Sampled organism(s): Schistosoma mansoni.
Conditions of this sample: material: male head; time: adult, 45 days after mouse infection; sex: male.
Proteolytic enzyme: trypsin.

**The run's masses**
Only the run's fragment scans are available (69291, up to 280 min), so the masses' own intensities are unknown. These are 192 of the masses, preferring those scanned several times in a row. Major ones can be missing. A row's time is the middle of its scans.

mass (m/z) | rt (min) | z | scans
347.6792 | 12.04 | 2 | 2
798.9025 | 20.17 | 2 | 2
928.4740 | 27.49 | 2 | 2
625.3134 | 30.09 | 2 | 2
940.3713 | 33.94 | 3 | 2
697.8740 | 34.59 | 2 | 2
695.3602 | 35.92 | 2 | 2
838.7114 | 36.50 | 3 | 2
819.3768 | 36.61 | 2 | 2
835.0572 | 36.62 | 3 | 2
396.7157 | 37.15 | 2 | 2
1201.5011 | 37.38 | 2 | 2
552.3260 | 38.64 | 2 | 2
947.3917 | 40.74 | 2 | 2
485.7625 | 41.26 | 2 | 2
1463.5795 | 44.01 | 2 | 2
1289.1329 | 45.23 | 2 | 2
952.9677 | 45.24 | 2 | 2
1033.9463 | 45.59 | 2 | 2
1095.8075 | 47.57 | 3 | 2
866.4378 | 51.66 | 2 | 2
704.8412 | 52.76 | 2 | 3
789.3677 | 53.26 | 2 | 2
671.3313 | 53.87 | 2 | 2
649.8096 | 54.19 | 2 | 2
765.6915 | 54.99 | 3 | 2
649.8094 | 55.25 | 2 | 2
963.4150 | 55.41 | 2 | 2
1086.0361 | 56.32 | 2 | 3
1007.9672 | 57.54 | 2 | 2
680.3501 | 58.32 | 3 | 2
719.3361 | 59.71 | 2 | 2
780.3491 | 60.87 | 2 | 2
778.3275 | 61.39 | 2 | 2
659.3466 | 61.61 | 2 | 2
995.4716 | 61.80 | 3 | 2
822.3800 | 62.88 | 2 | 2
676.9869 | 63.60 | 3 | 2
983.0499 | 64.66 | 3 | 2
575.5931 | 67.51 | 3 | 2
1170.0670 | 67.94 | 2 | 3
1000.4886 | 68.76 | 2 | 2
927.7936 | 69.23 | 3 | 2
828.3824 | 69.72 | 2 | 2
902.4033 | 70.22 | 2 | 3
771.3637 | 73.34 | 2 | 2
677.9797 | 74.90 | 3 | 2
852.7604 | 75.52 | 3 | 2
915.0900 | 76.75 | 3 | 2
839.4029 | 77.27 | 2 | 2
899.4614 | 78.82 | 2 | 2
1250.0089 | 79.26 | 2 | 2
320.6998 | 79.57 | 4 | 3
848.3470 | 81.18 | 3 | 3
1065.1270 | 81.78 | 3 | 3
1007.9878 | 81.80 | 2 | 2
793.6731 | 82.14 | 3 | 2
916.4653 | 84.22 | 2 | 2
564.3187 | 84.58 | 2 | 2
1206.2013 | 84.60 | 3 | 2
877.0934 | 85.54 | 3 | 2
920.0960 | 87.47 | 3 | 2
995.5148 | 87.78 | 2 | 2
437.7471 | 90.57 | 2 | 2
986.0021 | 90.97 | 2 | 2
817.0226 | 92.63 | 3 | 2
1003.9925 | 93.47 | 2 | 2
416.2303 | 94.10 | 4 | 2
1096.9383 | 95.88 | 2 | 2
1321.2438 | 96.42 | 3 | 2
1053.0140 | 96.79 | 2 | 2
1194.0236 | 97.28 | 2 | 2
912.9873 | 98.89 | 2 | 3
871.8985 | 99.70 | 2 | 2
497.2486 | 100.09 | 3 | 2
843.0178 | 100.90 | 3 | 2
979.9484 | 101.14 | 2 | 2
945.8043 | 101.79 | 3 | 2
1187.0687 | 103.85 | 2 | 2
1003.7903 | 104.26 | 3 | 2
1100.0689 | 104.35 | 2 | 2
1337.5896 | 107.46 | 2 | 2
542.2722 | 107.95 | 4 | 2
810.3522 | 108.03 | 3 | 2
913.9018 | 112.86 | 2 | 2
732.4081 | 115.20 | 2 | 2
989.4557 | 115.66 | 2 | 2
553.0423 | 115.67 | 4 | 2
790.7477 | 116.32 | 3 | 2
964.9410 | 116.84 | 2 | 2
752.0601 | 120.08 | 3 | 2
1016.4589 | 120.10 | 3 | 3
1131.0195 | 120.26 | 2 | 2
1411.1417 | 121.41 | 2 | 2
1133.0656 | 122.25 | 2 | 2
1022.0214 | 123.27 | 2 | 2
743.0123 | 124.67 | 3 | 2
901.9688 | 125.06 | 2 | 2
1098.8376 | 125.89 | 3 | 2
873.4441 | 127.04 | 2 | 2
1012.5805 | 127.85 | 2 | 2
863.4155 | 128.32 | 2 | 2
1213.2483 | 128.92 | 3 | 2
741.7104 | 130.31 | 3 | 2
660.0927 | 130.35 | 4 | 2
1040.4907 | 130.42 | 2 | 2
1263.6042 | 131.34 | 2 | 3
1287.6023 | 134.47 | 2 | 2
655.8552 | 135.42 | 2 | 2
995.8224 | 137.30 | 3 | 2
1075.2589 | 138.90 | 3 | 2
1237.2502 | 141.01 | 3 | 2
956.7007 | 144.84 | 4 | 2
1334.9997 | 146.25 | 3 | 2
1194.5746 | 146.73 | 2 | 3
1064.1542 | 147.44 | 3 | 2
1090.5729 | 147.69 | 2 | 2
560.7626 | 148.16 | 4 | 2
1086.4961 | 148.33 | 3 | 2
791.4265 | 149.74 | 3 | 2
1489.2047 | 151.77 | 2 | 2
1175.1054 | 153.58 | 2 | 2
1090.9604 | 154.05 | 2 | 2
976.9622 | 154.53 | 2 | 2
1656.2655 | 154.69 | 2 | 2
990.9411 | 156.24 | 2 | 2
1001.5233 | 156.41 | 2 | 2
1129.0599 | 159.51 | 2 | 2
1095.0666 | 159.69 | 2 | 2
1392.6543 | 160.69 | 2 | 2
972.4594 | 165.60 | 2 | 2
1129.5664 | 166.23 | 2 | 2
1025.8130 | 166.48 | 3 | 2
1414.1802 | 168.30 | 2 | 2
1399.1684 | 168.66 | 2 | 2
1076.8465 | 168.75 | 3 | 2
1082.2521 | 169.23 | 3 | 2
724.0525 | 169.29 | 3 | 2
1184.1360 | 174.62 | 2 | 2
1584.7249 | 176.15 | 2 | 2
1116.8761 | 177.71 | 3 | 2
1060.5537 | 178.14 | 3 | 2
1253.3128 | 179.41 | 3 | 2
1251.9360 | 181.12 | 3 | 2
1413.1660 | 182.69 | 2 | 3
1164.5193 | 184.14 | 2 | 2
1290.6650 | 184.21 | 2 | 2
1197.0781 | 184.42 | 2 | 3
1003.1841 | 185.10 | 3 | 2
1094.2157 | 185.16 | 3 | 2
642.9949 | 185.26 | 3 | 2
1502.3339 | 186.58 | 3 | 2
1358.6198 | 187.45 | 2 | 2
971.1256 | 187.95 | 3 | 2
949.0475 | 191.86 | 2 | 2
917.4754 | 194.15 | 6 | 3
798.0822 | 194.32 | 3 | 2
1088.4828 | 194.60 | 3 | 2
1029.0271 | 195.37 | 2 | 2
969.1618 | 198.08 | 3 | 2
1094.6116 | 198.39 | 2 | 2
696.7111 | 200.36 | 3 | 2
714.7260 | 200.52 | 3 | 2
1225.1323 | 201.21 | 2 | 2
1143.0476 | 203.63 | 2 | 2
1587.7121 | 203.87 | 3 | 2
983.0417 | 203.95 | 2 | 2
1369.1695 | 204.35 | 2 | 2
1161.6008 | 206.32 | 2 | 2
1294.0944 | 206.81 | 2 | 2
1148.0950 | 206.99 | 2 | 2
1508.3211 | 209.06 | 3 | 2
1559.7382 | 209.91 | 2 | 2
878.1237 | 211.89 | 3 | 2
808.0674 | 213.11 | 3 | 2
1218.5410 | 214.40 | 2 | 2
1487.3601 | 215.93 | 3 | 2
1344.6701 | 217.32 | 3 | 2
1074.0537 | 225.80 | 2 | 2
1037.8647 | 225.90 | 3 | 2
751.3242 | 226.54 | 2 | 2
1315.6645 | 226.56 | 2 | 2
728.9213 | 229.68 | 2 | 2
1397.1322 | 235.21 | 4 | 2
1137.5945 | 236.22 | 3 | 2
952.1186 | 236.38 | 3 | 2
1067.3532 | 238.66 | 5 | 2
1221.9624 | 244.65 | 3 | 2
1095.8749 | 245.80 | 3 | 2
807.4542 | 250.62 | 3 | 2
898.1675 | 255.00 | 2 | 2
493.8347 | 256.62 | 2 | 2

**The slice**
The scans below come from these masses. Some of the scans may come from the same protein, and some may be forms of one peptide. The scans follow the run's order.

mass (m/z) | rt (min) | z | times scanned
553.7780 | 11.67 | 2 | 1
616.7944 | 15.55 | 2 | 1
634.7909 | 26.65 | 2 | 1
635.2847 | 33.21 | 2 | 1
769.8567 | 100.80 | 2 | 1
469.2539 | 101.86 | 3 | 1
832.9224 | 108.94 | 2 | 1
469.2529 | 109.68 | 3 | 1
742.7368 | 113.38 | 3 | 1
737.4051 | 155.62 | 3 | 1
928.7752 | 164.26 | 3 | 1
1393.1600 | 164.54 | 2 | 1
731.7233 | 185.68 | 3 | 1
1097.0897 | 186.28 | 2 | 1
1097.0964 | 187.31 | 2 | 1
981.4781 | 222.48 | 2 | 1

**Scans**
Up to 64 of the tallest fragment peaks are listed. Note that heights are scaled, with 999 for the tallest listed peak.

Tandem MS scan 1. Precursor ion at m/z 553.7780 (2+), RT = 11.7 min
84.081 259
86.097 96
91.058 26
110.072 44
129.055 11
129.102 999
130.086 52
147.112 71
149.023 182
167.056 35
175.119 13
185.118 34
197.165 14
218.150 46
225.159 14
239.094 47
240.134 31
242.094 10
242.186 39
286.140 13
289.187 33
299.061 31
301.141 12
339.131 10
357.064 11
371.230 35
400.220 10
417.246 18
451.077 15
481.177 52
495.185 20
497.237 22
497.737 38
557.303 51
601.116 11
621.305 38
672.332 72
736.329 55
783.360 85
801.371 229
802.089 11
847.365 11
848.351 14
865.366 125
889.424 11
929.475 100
Peak annotations: 147.112 (y1 +K) | 218.150 (y2 +A) | 289.187 (y3 +A) | 417.246 (y4 +Q) | 621.305 (y6 +GM(ox)) | 736.329 (y7 +D) | 865.366 (y8 +E) | 497.237 (y9 2+ +K) | 242.186 (b2 +LK) | 371.230 (b3 +E) | 129.102 (y1-H2O) | 130.086 (y1-NH3) | 400.220 (y4-NH3) | 557.303 (y6-CH4SO) | 672.332 (y7-CH4SO) | 801.371 (y8-CH4SO) | 847.365 (y8-H2O) | 848.351 (y8-NH3) | 929.475 (y9-CH4SO) | 225.159 (b2-NH3) | 84.081 (K-NH3 immonium) | 86.097 (L/I immonium)
Possible identities:
- LKEDGM(ox)QAAK - 99%
From: Putative trimeric G-protein alpha o subunit (A0A3Q0KCR4)

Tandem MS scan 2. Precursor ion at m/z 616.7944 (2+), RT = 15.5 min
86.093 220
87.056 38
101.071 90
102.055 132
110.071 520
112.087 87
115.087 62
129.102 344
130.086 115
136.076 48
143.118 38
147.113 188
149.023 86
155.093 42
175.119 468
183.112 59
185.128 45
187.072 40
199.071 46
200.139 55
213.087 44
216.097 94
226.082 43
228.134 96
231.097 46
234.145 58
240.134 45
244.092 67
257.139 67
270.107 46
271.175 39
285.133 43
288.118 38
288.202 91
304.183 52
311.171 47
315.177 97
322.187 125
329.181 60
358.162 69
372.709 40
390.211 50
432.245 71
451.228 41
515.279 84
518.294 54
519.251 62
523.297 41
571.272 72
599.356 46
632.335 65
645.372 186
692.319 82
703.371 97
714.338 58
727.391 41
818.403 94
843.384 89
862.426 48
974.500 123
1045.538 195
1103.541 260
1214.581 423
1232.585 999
Peak annotations: 175.119 (y1 +R) | 390.211 (y3 +QS) | 519.251 (y4 +E) | 632.335 (y5 +L) | 703.371 (y6 +A) | 818.403 (y7 +D) | 974.500 (y8 +R) | 1103.541 (y9 +E) | 714.338 (b6) | 843.384 (b7 +E) | 102.055 (a1) | 231.097 (a2) | 1232.585 (p) | 101.071 (Q immonium) | 112.087 (R-NH3 immonium)
Possible identities:
- EERDALEQSR - 99%
From: Putative trimeric G-protein alpha o subunit (A0A3Q0KCR4)

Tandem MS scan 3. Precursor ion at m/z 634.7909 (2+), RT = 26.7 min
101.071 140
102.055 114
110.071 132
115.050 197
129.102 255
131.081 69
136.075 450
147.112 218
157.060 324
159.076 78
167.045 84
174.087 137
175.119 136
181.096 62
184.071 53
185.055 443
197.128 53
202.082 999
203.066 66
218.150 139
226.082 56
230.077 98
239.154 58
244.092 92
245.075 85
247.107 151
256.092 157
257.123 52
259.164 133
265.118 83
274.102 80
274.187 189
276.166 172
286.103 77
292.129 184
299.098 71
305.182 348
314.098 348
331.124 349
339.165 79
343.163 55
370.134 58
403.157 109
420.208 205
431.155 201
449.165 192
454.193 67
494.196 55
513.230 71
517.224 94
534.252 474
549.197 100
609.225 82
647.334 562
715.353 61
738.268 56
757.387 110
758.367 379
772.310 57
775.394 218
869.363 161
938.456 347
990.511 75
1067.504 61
Peak annotations: 147.112 (y1 +K) | 218.150 (y2 +A) | 305.182 (y3 +S) | 420.208 (y4 +D) | 534.252 (y5 +N) | 647.334 (y6 +L) | 775.394 (y7 +Q) | 938.456 (y8 +Y) | 1067.504 (y9 +E) | 202.082 (b2 +SN) | 331.124 (b3 +E) | 129.102 (y1-H2O) | 517.224 (y5-NH3) | 757.387 (y7-H2O) | 758.367 (y7-NH3) | 184.071 (b2-H2O) | 185.055 (b2-NH3) | 314.098 (b3-NH3) | 174.087 (a2) | 131.081 (internal SA-CO) | 159.076 (internal SA) | 203.066 (internal DS) | 226.082 (internal NE-H2O) | 230.077 (internal ND) | 244.092 (internal NE) | 256.092 (internal DSA-H2O) | 274.102 (internal DSA) | 292.129 (internal YQ) | 343.163 (internal LND) | 101.071 (Q immonium) | 102.055 (E immonium) | 136.075 (Y immonium)
Possible identities:
- SNEYQLNDSAK - 99%
From: Putative trimeric G-protein alpha o subunit (A0A3Q0KCR4)

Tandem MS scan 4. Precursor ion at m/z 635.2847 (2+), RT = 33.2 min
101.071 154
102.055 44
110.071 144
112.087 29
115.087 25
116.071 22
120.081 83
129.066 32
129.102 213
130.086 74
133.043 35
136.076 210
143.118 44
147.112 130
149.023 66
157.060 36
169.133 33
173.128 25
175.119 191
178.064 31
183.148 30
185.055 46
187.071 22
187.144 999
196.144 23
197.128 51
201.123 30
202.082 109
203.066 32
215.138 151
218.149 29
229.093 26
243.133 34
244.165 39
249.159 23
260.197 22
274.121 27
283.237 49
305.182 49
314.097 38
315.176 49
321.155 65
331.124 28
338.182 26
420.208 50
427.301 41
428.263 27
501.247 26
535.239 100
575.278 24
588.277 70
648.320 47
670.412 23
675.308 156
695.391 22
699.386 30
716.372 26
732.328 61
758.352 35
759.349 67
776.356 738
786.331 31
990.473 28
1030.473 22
Against scan 3, the neutral mass is about 0.99 Da heavier. The peaks in common include that scan's b2, b3, y1, y2, y3 and y4. Shifted by that mass: that scan's y5 to 535.239, y6 to 648.320.
Peak annotations: 147.112 (y1 +K) | 218.149 (y2 +A) | 305.182 (y3 +S) | 420.208 (y4 +D) | 535.239 (y5 +N(deam)) | 648.320 (y6 +L) | 202.082 (b2 +SN) | 331.124 (b3 +E) | 129.102 (y1-H2O) | 130.086 (y1-NH3) | 201.123 (y2-NH3) | 759.349 (y7-NH3) | 185.055 (b2-NH3) | 314.097 (b3-NH3) | 101.071 (Q immonium) | 102.055 (E immonium) | 136.076 (Y immonium)
Possible identities:
- SNEYQLN(deam)DSAK - 99%
From: Putative trimeric G-protein alpha o subunit (A0A3Q0KCR4)

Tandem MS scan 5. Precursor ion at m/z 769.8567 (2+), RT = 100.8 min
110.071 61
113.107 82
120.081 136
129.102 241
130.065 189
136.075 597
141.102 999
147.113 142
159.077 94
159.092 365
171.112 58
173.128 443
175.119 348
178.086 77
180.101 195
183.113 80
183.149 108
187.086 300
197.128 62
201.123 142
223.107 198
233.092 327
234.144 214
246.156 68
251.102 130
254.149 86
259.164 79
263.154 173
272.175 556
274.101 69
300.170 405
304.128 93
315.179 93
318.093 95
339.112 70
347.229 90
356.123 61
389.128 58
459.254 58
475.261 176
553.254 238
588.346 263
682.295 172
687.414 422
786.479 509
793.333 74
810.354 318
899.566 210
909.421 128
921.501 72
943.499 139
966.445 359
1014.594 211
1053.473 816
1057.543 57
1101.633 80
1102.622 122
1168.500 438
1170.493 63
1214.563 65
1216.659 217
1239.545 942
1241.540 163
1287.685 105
Peak annotations: 175.119 (y1 +R) | 246.156 (y2 +A) | 553.254 (y4 +C(cam)F) | 682.295 (y5 +E) | 810.354 (y6 +Q) | 909.421 (y7 +V) | 966.445 (y8 +G) | 1053.473 (y9 +S) | 1168.500 (y10 +D) | 1239.545 (y11 +A) | 300.170 (b2 +LW) | 793.333 (y6-NH3) | 272.175 (a2) | 274.101 (internal ADS) | 120.081 (F immonium) | 159.092 (W immonium)
Possible identities:
- LWADSGVQEC(cam)FAR - 99%
From: Putative trimeric G-protein alpha o subunit (A0A3Q0KCR4)

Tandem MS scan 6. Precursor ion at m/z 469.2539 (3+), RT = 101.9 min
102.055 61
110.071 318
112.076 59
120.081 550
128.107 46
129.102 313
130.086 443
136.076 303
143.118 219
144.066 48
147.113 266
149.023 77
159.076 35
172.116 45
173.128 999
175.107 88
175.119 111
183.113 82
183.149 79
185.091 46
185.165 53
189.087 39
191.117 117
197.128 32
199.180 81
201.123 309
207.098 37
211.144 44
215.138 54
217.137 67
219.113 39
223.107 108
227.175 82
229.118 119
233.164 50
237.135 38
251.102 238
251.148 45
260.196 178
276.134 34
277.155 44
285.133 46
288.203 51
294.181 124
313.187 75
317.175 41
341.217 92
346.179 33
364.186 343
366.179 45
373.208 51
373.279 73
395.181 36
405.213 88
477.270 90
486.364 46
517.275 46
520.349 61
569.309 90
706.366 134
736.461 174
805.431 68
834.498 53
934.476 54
Peak annotations: 147.113 (y1 +K) | 294.181 (y2 +F) | 569.309 (y4 +FQ) | 706.366 (y5 +H) | 805.431 (y6 +V) | 934.476 (y7 +E) | 517.275 (y8 2+ +V) | 373.208 (b4) | 129.102 (y1-H2O) | 130.086 (y1-NH3) | 277.155 (y2-NH3) | 405.213 (y3-NH3) | 185.091 (b2-H2O) | 175.107 (a2) | 366.179 (internal EVH) | 102.055 (E immonium) | 110.071 (H immonium) | 120.081 (F immonium)
Possible identities:
- TTGIVEVHFQFK - 99%
From: Putative trimeric G-protein alpha o subunit (A0A3Q0KCR4)

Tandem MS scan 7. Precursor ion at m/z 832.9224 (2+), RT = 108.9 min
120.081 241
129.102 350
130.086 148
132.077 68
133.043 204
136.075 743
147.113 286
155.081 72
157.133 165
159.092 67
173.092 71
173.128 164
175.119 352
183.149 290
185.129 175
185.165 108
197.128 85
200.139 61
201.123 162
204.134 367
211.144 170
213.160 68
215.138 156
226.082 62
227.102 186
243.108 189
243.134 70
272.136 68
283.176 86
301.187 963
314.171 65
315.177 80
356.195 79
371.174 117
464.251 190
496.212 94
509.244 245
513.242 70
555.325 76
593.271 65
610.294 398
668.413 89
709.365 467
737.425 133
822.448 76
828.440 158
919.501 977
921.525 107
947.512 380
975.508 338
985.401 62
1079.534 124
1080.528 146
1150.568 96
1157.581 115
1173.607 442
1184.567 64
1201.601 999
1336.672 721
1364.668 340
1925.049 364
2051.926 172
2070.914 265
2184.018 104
Peak annotations: 147.113 (y1 +K) | 204.134 (y2 +G) | 301.187 (y3 +P) | 464.251 (y4 +Y) | 555.325 (b5) | 668.413 (b6 +I) | 828.440 (b7 +C(cam)) | 975.508 (b8 +F) | 1201.601 (b10 +PE) | 1364.668 (b11 +Y) | 129.102 (y1-H2O) | 130.086 (y1-NH3) | 283.176 (y3-H2O) | 1184.567 (b10-NH3) | 947.512 (a8) | 1173.607 (a10) | 1336.672 (a11) | 120.081 (F immonium) | 133.043 (C(cam) immonium) | 136.075 (Y immonium)
Possible identities:
- RSPLTIC(cam)FPEYPGK - 99%
From: Putative trimeric G-protein alpha o subunit (A0A3Q0KCR4)

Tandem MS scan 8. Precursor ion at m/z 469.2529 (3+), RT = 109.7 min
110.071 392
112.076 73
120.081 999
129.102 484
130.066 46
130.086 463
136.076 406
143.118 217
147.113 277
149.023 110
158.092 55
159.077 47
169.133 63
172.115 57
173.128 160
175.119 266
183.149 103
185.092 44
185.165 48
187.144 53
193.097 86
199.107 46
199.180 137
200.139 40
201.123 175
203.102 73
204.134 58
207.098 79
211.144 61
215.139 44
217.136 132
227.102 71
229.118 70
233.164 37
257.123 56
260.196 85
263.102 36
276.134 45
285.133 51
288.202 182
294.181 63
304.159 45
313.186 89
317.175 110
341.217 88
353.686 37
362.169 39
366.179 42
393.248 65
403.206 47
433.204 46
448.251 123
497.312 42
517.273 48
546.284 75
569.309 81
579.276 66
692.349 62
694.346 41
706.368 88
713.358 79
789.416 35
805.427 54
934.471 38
The same precursor as scan 6, but 8 min later. Recurring here: that scan's y1, y2, y4, y5, y6, y7 and y8 2+.
Peak annotations: 147.113 (y1 +K) | 294.181 (y2 +F) | 569.309 (y4 +FQ) | 706.368 (y5 +H) | 353.686 (y5 2+) | 805.427 (y6 +V) | 934.471 (y7 +E) | 517.273 (y8 2+ +V) | 203.102 (b2 +TT) | 129.102 (y1-H2O) | 130.086 (y1-NH3) | 185.092 (b2-H2O) | 366.179 (internal EVH) | 110.071 (H immonium) | 120.081 (F immonium)
Possible identities:
- TTGIVEVHFQFK - 99%
From: Putative trimeric G-protein alpha o subunit (A0A3Q0KCR4)

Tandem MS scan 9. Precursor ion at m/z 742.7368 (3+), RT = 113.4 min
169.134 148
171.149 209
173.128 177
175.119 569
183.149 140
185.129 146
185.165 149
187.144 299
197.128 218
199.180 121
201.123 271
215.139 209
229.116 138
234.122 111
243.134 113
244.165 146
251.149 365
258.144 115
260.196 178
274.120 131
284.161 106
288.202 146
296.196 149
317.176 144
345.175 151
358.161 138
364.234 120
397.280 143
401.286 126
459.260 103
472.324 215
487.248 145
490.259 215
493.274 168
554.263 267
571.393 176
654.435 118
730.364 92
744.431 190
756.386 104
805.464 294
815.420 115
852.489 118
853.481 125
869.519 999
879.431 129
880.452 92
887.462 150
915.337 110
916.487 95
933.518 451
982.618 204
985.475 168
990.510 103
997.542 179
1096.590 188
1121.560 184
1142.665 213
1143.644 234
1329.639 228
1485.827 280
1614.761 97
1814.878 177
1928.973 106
Peak annotations: 175.119 (y1 +R) | 288.202 (y2 +L) | 401.286 (y3 +I) | 472.324 (y4 +A) | 571.393 (y5 +V) | 805.464 (y7 +SM(ox)) | 933.518 (y8 +Q) | 756.386 (y13 2+) | 869.519 (y8-CH4SO) | 916.487 (y8-NH3) | 274.120 (b2-H2O)
Possible identities:
- QYKPVVYSNTIQSM(ox)VAILR - 90%
From: Putative trimeric G-protein alpha o subunit (A0A3Q0KCR4)

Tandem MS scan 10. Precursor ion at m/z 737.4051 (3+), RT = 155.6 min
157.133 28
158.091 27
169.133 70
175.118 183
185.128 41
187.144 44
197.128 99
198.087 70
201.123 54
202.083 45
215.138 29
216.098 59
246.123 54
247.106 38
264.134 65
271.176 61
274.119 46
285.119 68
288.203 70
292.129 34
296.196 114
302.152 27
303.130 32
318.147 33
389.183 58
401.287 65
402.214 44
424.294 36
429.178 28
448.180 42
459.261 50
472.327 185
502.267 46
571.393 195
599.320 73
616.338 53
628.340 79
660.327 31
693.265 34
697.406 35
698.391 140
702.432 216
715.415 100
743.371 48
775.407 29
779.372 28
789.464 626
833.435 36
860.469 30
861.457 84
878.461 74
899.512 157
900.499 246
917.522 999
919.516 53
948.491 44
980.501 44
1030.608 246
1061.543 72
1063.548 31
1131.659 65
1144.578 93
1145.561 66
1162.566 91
Relative to scan 9, the neutral mass is about 16.00 Da lighter. Shared peaks include that scan's y1, y2, y3, y4 and y5. Shifted by that mass: scan 9's y7 to 789.464, y8 to 917.522.
Peak annotations: 175.118 (y1 +R) | 288.203 (y2 +L) | 401.287 (y3 +I) | 472.327 (y4 +A) | 571.393 (y5 +V) | 702.432 (y6 +M) | 789.464 (y7 +S) | 917.522 (y8 +Q) | 459.261 (y8 2+) | 1030.608 (y9 +I) | 1131.659 (y10 +T) | 292.129 (b2 +QY) | 616.338 (b5 +KPV) | 715.415 (b6 +V) | 158.091 (y1-NH3) | 271.176 (y2-NH3) | 899.512 (y8-H2O) | 900.499 (y8-NH3) | 274.119 (b2-H2O) | 402.214 (b3-H2O) | 599.320 (b5-NH3) | 697.406 (b6-H2O) | 698.391 (b6-NH3) | 860.469 (b7-H2O) | 861.457 (b7-NH3) | 948.491 (b8-NH3) | 1061.543 (b9-H2O) | 264.134 (a2) | 157.133 (internal AI-CO) | 169.133 (internal PV-CO) | 185.128 (internal AI) | 187.144 (internal TI-CO) | 197.128 (internal PV) | 198.087 (internal NT-H2O) | 202.083 (internal SN) | 215.138 (internal TI) | 216.098 (internal NT) | 285.119 (internal SNT-H2O) | 296.196 (internal PVV) | 302.152 (internal MVA) | 303.130 (internal SNT) | 318.147 (internal SMV) | 389.183 (internal SMVA) | 424.294 (internal KPVV)
Possible identities:
- QYKPVVYSNTIQSMVAILR - 99%
From: Putative trimeric G-protein alpha o subunit (A0A3Q0KCR4)

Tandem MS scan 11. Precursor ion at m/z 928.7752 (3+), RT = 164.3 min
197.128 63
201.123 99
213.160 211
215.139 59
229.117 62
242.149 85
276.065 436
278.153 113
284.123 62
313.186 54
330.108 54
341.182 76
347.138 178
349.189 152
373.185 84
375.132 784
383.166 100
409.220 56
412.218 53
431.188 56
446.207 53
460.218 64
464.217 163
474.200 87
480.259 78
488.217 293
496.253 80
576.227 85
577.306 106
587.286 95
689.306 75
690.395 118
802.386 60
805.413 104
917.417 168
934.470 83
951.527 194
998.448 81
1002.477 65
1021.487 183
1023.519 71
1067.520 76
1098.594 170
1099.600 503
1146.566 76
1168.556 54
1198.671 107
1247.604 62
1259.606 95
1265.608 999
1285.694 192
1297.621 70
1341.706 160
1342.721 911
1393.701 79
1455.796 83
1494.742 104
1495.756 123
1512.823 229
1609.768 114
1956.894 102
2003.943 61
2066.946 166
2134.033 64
Peak annotations: 278.153 (y2 +MK) | 349.189 (y3 +A) | 464.217 (y4 +D) | 577.306 (y5 +L) | 805.413 (y7 +DL) | 1021.487 (y9 +SE) | 1168.556 (y10 +F) | 1265.608 (y11 +P) | 1393.701 (y12 +K) | 1494.742 (y13 +T) | 1609.768 (y14 +D) | 1956.894 (y17 +AM(ox)E) | 213.160 (b2 +IV) | 488.217 (b4 +C(cam)D) | 587.286 (b5 +V) | 446.207 (y4-H2O) | 1247.604 (y11-H2O) | 2066.946 (y18-H2O) | 2134.033 (y19-CH4SO) | 313.186 (internal IQA) | 347.138 (internal QAM(ox)) | 375.132 (internal VC(cam)D) | 474.200 (internal VC(cam)DV) | 576.227 (internal PFSED) | 1495.756 (y13 isotope)
Possible identities:
- IVC(cam)DVIQAM(ox)EDTKPFSEDLLDAMK - 99%
From: Putative trimeric G-protein alpha o subunit (A0A3Q0KCR4)

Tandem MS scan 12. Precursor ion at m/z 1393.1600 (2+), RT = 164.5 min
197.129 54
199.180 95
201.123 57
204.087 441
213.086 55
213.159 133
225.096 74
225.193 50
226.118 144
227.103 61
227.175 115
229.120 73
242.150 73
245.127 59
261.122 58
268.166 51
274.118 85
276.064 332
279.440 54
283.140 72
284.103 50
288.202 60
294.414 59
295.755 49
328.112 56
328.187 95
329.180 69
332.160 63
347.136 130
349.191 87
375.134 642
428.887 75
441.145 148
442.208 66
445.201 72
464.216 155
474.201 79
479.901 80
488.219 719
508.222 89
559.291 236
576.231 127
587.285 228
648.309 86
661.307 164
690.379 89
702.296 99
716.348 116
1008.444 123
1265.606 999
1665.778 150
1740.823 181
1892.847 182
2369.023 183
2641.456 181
Peak annotations: 349.191 (y3 +AMK) | 464.216 (y4 +D) | 690.379 (y6 +LL) | 1265.606 (y11) | 213.159 (b2 +IV) | 488.219 (b4 +C(cam)D) | 587.285 (b5 +V) | 332.160 (y3-NH3) | 559.291 (y5-H2O) | 328.187 (internal DVI) | 347.136 (internal QAM(ox)) | 375.134 (internal VC(cam)D) | 474.201 (internal VC(cam)DV) | 576.231 (internal PFSED)
Possible identities:
- IVC(cam)DVIQAM(ox)EDTKPFSEDLLDAMK via the M+1 peak - 85%
From: Putative trimeric G-protein alpha o subunit (A0A3Q0KCR4)

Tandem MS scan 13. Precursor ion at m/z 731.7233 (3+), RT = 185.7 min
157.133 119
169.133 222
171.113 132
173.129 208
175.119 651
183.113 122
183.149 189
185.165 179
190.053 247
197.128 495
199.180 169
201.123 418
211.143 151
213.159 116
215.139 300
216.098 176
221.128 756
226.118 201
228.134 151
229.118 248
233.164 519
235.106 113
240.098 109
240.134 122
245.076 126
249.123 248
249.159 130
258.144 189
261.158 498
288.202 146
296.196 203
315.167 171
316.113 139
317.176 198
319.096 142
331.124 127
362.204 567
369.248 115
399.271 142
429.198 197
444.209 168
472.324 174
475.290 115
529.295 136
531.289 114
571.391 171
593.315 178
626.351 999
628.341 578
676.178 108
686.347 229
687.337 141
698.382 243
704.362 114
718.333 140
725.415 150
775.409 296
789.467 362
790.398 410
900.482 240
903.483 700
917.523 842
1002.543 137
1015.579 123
Against scan 10, the neutral mass is about 17.05 Da lighter. The peaks in common include that scan's y1, y2, y4, y5, y7 and y8. Shifted by that mass: scan 10's b6 to 698.382.
Peak annotations: 175.119 (y1 +R) | 288.202 (y2 +L) | 472.324 (y4 +AI) | 571.391 (y5 +V) | 789.467 (y7 +SM) | 917.523 (y8 +Q) | 698.382 (b6)
Possible identities:
- (pyro)-QYKPVVYSNTIQSMVAILR - 90%
From: Putative trimeric G-protein alpha o subunit (A0A3Q0KCR4)

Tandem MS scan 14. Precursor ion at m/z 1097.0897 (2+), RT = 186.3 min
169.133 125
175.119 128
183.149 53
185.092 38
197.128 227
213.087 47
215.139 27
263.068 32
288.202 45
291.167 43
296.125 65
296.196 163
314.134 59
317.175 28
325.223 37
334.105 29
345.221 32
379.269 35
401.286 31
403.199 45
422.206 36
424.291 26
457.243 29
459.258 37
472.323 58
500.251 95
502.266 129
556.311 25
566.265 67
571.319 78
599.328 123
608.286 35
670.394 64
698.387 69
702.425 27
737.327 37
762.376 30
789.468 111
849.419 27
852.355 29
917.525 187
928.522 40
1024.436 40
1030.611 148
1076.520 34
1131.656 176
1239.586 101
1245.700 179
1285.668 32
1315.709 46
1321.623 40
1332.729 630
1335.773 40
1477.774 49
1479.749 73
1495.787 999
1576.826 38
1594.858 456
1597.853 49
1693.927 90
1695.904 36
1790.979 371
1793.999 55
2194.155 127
Same neutral mass as scan 13, at another charge. The peaks in common include scan 13's b6, y1, y2, y4, y7 and y8.
Peak annotations: 175.119 (y1 +R) | 288.202 (y2 +L) | 401.286 (y3 +I) | 472.323 (y4 +A) | 702.425 (y6 +MV) | 789.468 (y7 +S) | 917.525 (y8 +Q) | 1030.611 (y9 +I) | 1131.656 (y10 +T) | 1245.700 (y11 +N) | 1332.729 (y12 +S) | 1495.787 (y13 +Y) | 1594.858 (y14 +V) | 1693.927 (y15 +V) | 1790.979 (y16 +P) | 403.199 (b3 +(pyro)-QYK) | 500.251 (b4 +P) | 698.387 (b6 +VV) | 1315.709 (y12-NH3) | 1477.774 (y13-H2O) | 670.394 (a6) | 169.133 (internal PV-CO) | 197.128 (internal PV) | 215.139 (internal TI) | 296.196 (internal PVV) | 325.223 (internal KPV) | 424.291 (internal KPVV) | 457.243 (internal NTIQ) | 459.258 (internal PVVY)
Possible identities:
- (pyro)-QYKPVVYSNTIQSMVAILR - 99%
From: Putative trimeric G-protein alpha o subunit (A0A3Q0KCR4)

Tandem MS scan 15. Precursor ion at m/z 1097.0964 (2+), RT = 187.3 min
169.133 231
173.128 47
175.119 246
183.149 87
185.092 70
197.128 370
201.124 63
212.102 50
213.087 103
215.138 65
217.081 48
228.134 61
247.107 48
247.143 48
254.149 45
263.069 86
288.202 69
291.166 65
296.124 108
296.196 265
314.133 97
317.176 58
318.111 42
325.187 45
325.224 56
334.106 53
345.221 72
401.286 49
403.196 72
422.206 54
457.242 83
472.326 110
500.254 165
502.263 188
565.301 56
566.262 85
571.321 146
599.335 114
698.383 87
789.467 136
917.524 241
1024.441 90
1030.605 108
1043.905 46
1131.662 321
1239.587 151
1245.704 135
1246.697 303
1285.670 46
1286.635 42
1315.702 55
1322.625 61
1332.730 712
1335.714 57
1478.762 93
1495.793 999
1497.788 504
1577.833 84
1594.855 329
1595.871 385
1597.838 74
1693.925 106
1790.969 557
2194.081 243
Same precursor as scan 14. Shared peaks include scan 14's y9, y10, y11, y12, y13, y14, y15 and y16.
Peak annotations: 175.119 (y1 +R) | 288.202 (y2 +L) | 401.286 (y3 +I) | 472.326 (y4 +A) | 789.467 (y7 +SMV) | 917.524 (y8 +Q) | 1030.605 (y9 +I) | 1131.662 (y10 +T) | 1245.704 (y11 +N) | 1332.730 (y12 +S) | 1495.793 (y13 +Y) | 1594.855 (y14 +V) | 1693.925 (y15 +V) | 1790.969 (y16 +P) | 403.196 (b3 +(pyro)-QYK) | 500.254 (b4 +P) | 698.383 (b6 +VV) | 1315.702 (y12-NH3) | 1478.762 (y13-NH3) | 1577.833 (y14-NH3) | 247.107 (a2) | 169.133 (internal PV-CO) | 197.128 (internal PV) | 215.138 (internal TI) | 296.196 (internal PVV) | 325.224 (internal KPV) | 457.242 (internal NTIQ) | 1595.871 (y14 isotope)
Possible identities:
- (pyro)-QYKPVVYSNTIQSMVAILR - 90%
From: Putative trimeric G-protein alpha o subunit (A0A3Q0KCR4)

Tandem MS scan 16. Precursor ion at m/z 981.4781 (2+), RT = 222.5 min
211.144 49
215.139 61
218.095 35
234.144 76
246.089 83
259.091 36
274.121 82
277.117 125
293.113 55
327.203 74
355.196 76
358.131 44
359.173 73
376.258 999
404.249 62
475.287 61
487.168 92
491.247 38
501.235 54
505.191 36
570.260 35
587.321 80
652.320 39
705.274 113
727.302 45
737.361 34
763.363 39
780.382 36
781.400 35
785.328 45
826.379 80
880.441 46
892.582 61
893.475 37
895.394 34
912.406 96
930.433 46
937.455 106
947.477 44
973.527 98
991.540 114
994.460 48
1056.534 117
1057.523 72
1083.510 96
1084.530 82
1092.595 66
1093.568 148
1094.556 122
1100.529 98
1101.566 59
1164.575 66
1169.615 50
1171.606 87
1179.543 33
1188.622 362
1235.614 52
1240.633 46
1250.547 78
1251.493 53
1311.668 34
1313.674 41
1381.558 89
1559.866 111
Peak annotations: 652.320 (y6) | 780.382 (y7 +Q) | 893.475 (y8 +I) | 1056.534 (y9 +Y) | 1169.615 (y10 +I) | 1240.633 (y11 +A) | 1311.668 (y12 +A) | 763.363 (y7-NH3) | 505.191 (b4-NH3) | 705.274 (b6-NH3) | 1164.575 (b10-H2O)
Possible identities:
- QTYEEAAIYIQASFEAK - 90%
From: Putative trimeric G-protein alpha o subunit (A0A3Q0KCR4)

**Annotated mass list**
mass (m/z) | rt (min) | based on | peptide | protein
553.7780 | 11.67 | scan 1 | LKEDGM(ox)QAAK | Putative trimeric G-protein alpha o subunit (A0A3Q0KCR4)
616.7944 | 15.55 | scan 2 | EERDALEQSR | Putative trimeric G-protein alpha o subunit (A0A3Q0KCR4)
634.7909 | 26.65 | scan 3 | SNEYQLNDSAK | Putative trimeric G-protein alpha o subunit (A0A3Q0KCR4)
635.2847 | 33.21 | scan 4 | SNEYQLN(deam)DSAK | Putative trimeric G-protein alpha o subunit (A0A3Q0KCR4)
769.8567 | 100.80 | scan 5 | LWADSGVQEC(cam)FAR | Putative trimeric G-protein alpha o subunit (A0A3Q0KCR4)
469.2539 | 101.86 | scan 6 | TTGIVEVHFQFK | Putative trimeric G-protein alpha o subunit (A0A3Q0KCR4)
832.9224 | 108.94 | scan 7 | RSPLTIC(cam)FPEYPGK | Putative trimeric G-protein alpha o subunit (A0A3Q0KCR4)
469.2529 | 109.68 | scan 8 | TTGIVEVHFQFK | Putative trimeric G-protein alpha o subunit (A0A3Q0KCR4)
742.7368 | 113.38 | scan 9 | QYKPVVYSNTIQSM(ox)VAILR | Putative trimeric G-protein alpha o subunit (A0A3Q0KCR4)
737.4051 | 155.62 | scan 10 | QYKPVVYSNTIQSMVAILR | Putative trimeric G-protein alpha o subunit (A0A3Q0KCR4)
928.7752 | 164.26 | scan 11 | IVC(cam)DVIQAM(ox)EDTKPFSEDLLDAMK | Putative trimeric G-protein alpha o subunit (A0A3Q0KCR4)
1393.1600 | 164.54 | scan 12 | IVC(cam)DVIQAM(ox)EDTKPFSEDLLDAMK via the M+1 peak | Putative trimeric G-protein alpha o subunit (A0A3Q0KCR4)
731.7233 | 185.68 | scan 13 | (pyro)-QYKPVVYSNTIQSMVAILR | Putative trimeric G-protein alpha o subunit (A0A3Q0KCR4)
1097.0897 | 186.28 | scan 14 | (pyro)-QYKPVVYSNTIQSMVAILR | Putative trimeric G-protein alpha o subunit (A0A3Q0KCR4)
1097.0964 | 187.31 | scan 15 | (pyro)-QYKPVVYSNTIQSMVAILR | Putative trimeric G-protein alpha o subunit (A0A3Q0KCR4)
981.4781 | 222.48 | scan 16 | QTYEEAAIYIQASFEAK | Putative trimeric G-protein alpha o subunit (A0A3Q0KCR4)

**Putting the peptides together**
- Scans 1, 2, 3, 4, 5, 6, 7, 8, 9, 10, 11, 12, 13, 14, 15 and 16: 9 peptides of Putative trimeric G-protein alpha o subunit (A0A3Q0KCR4). These scans cover residues 8-17, 23-32, 68-86, 107-130, 132-155, 183-194 and 282-312 of its 355 residues.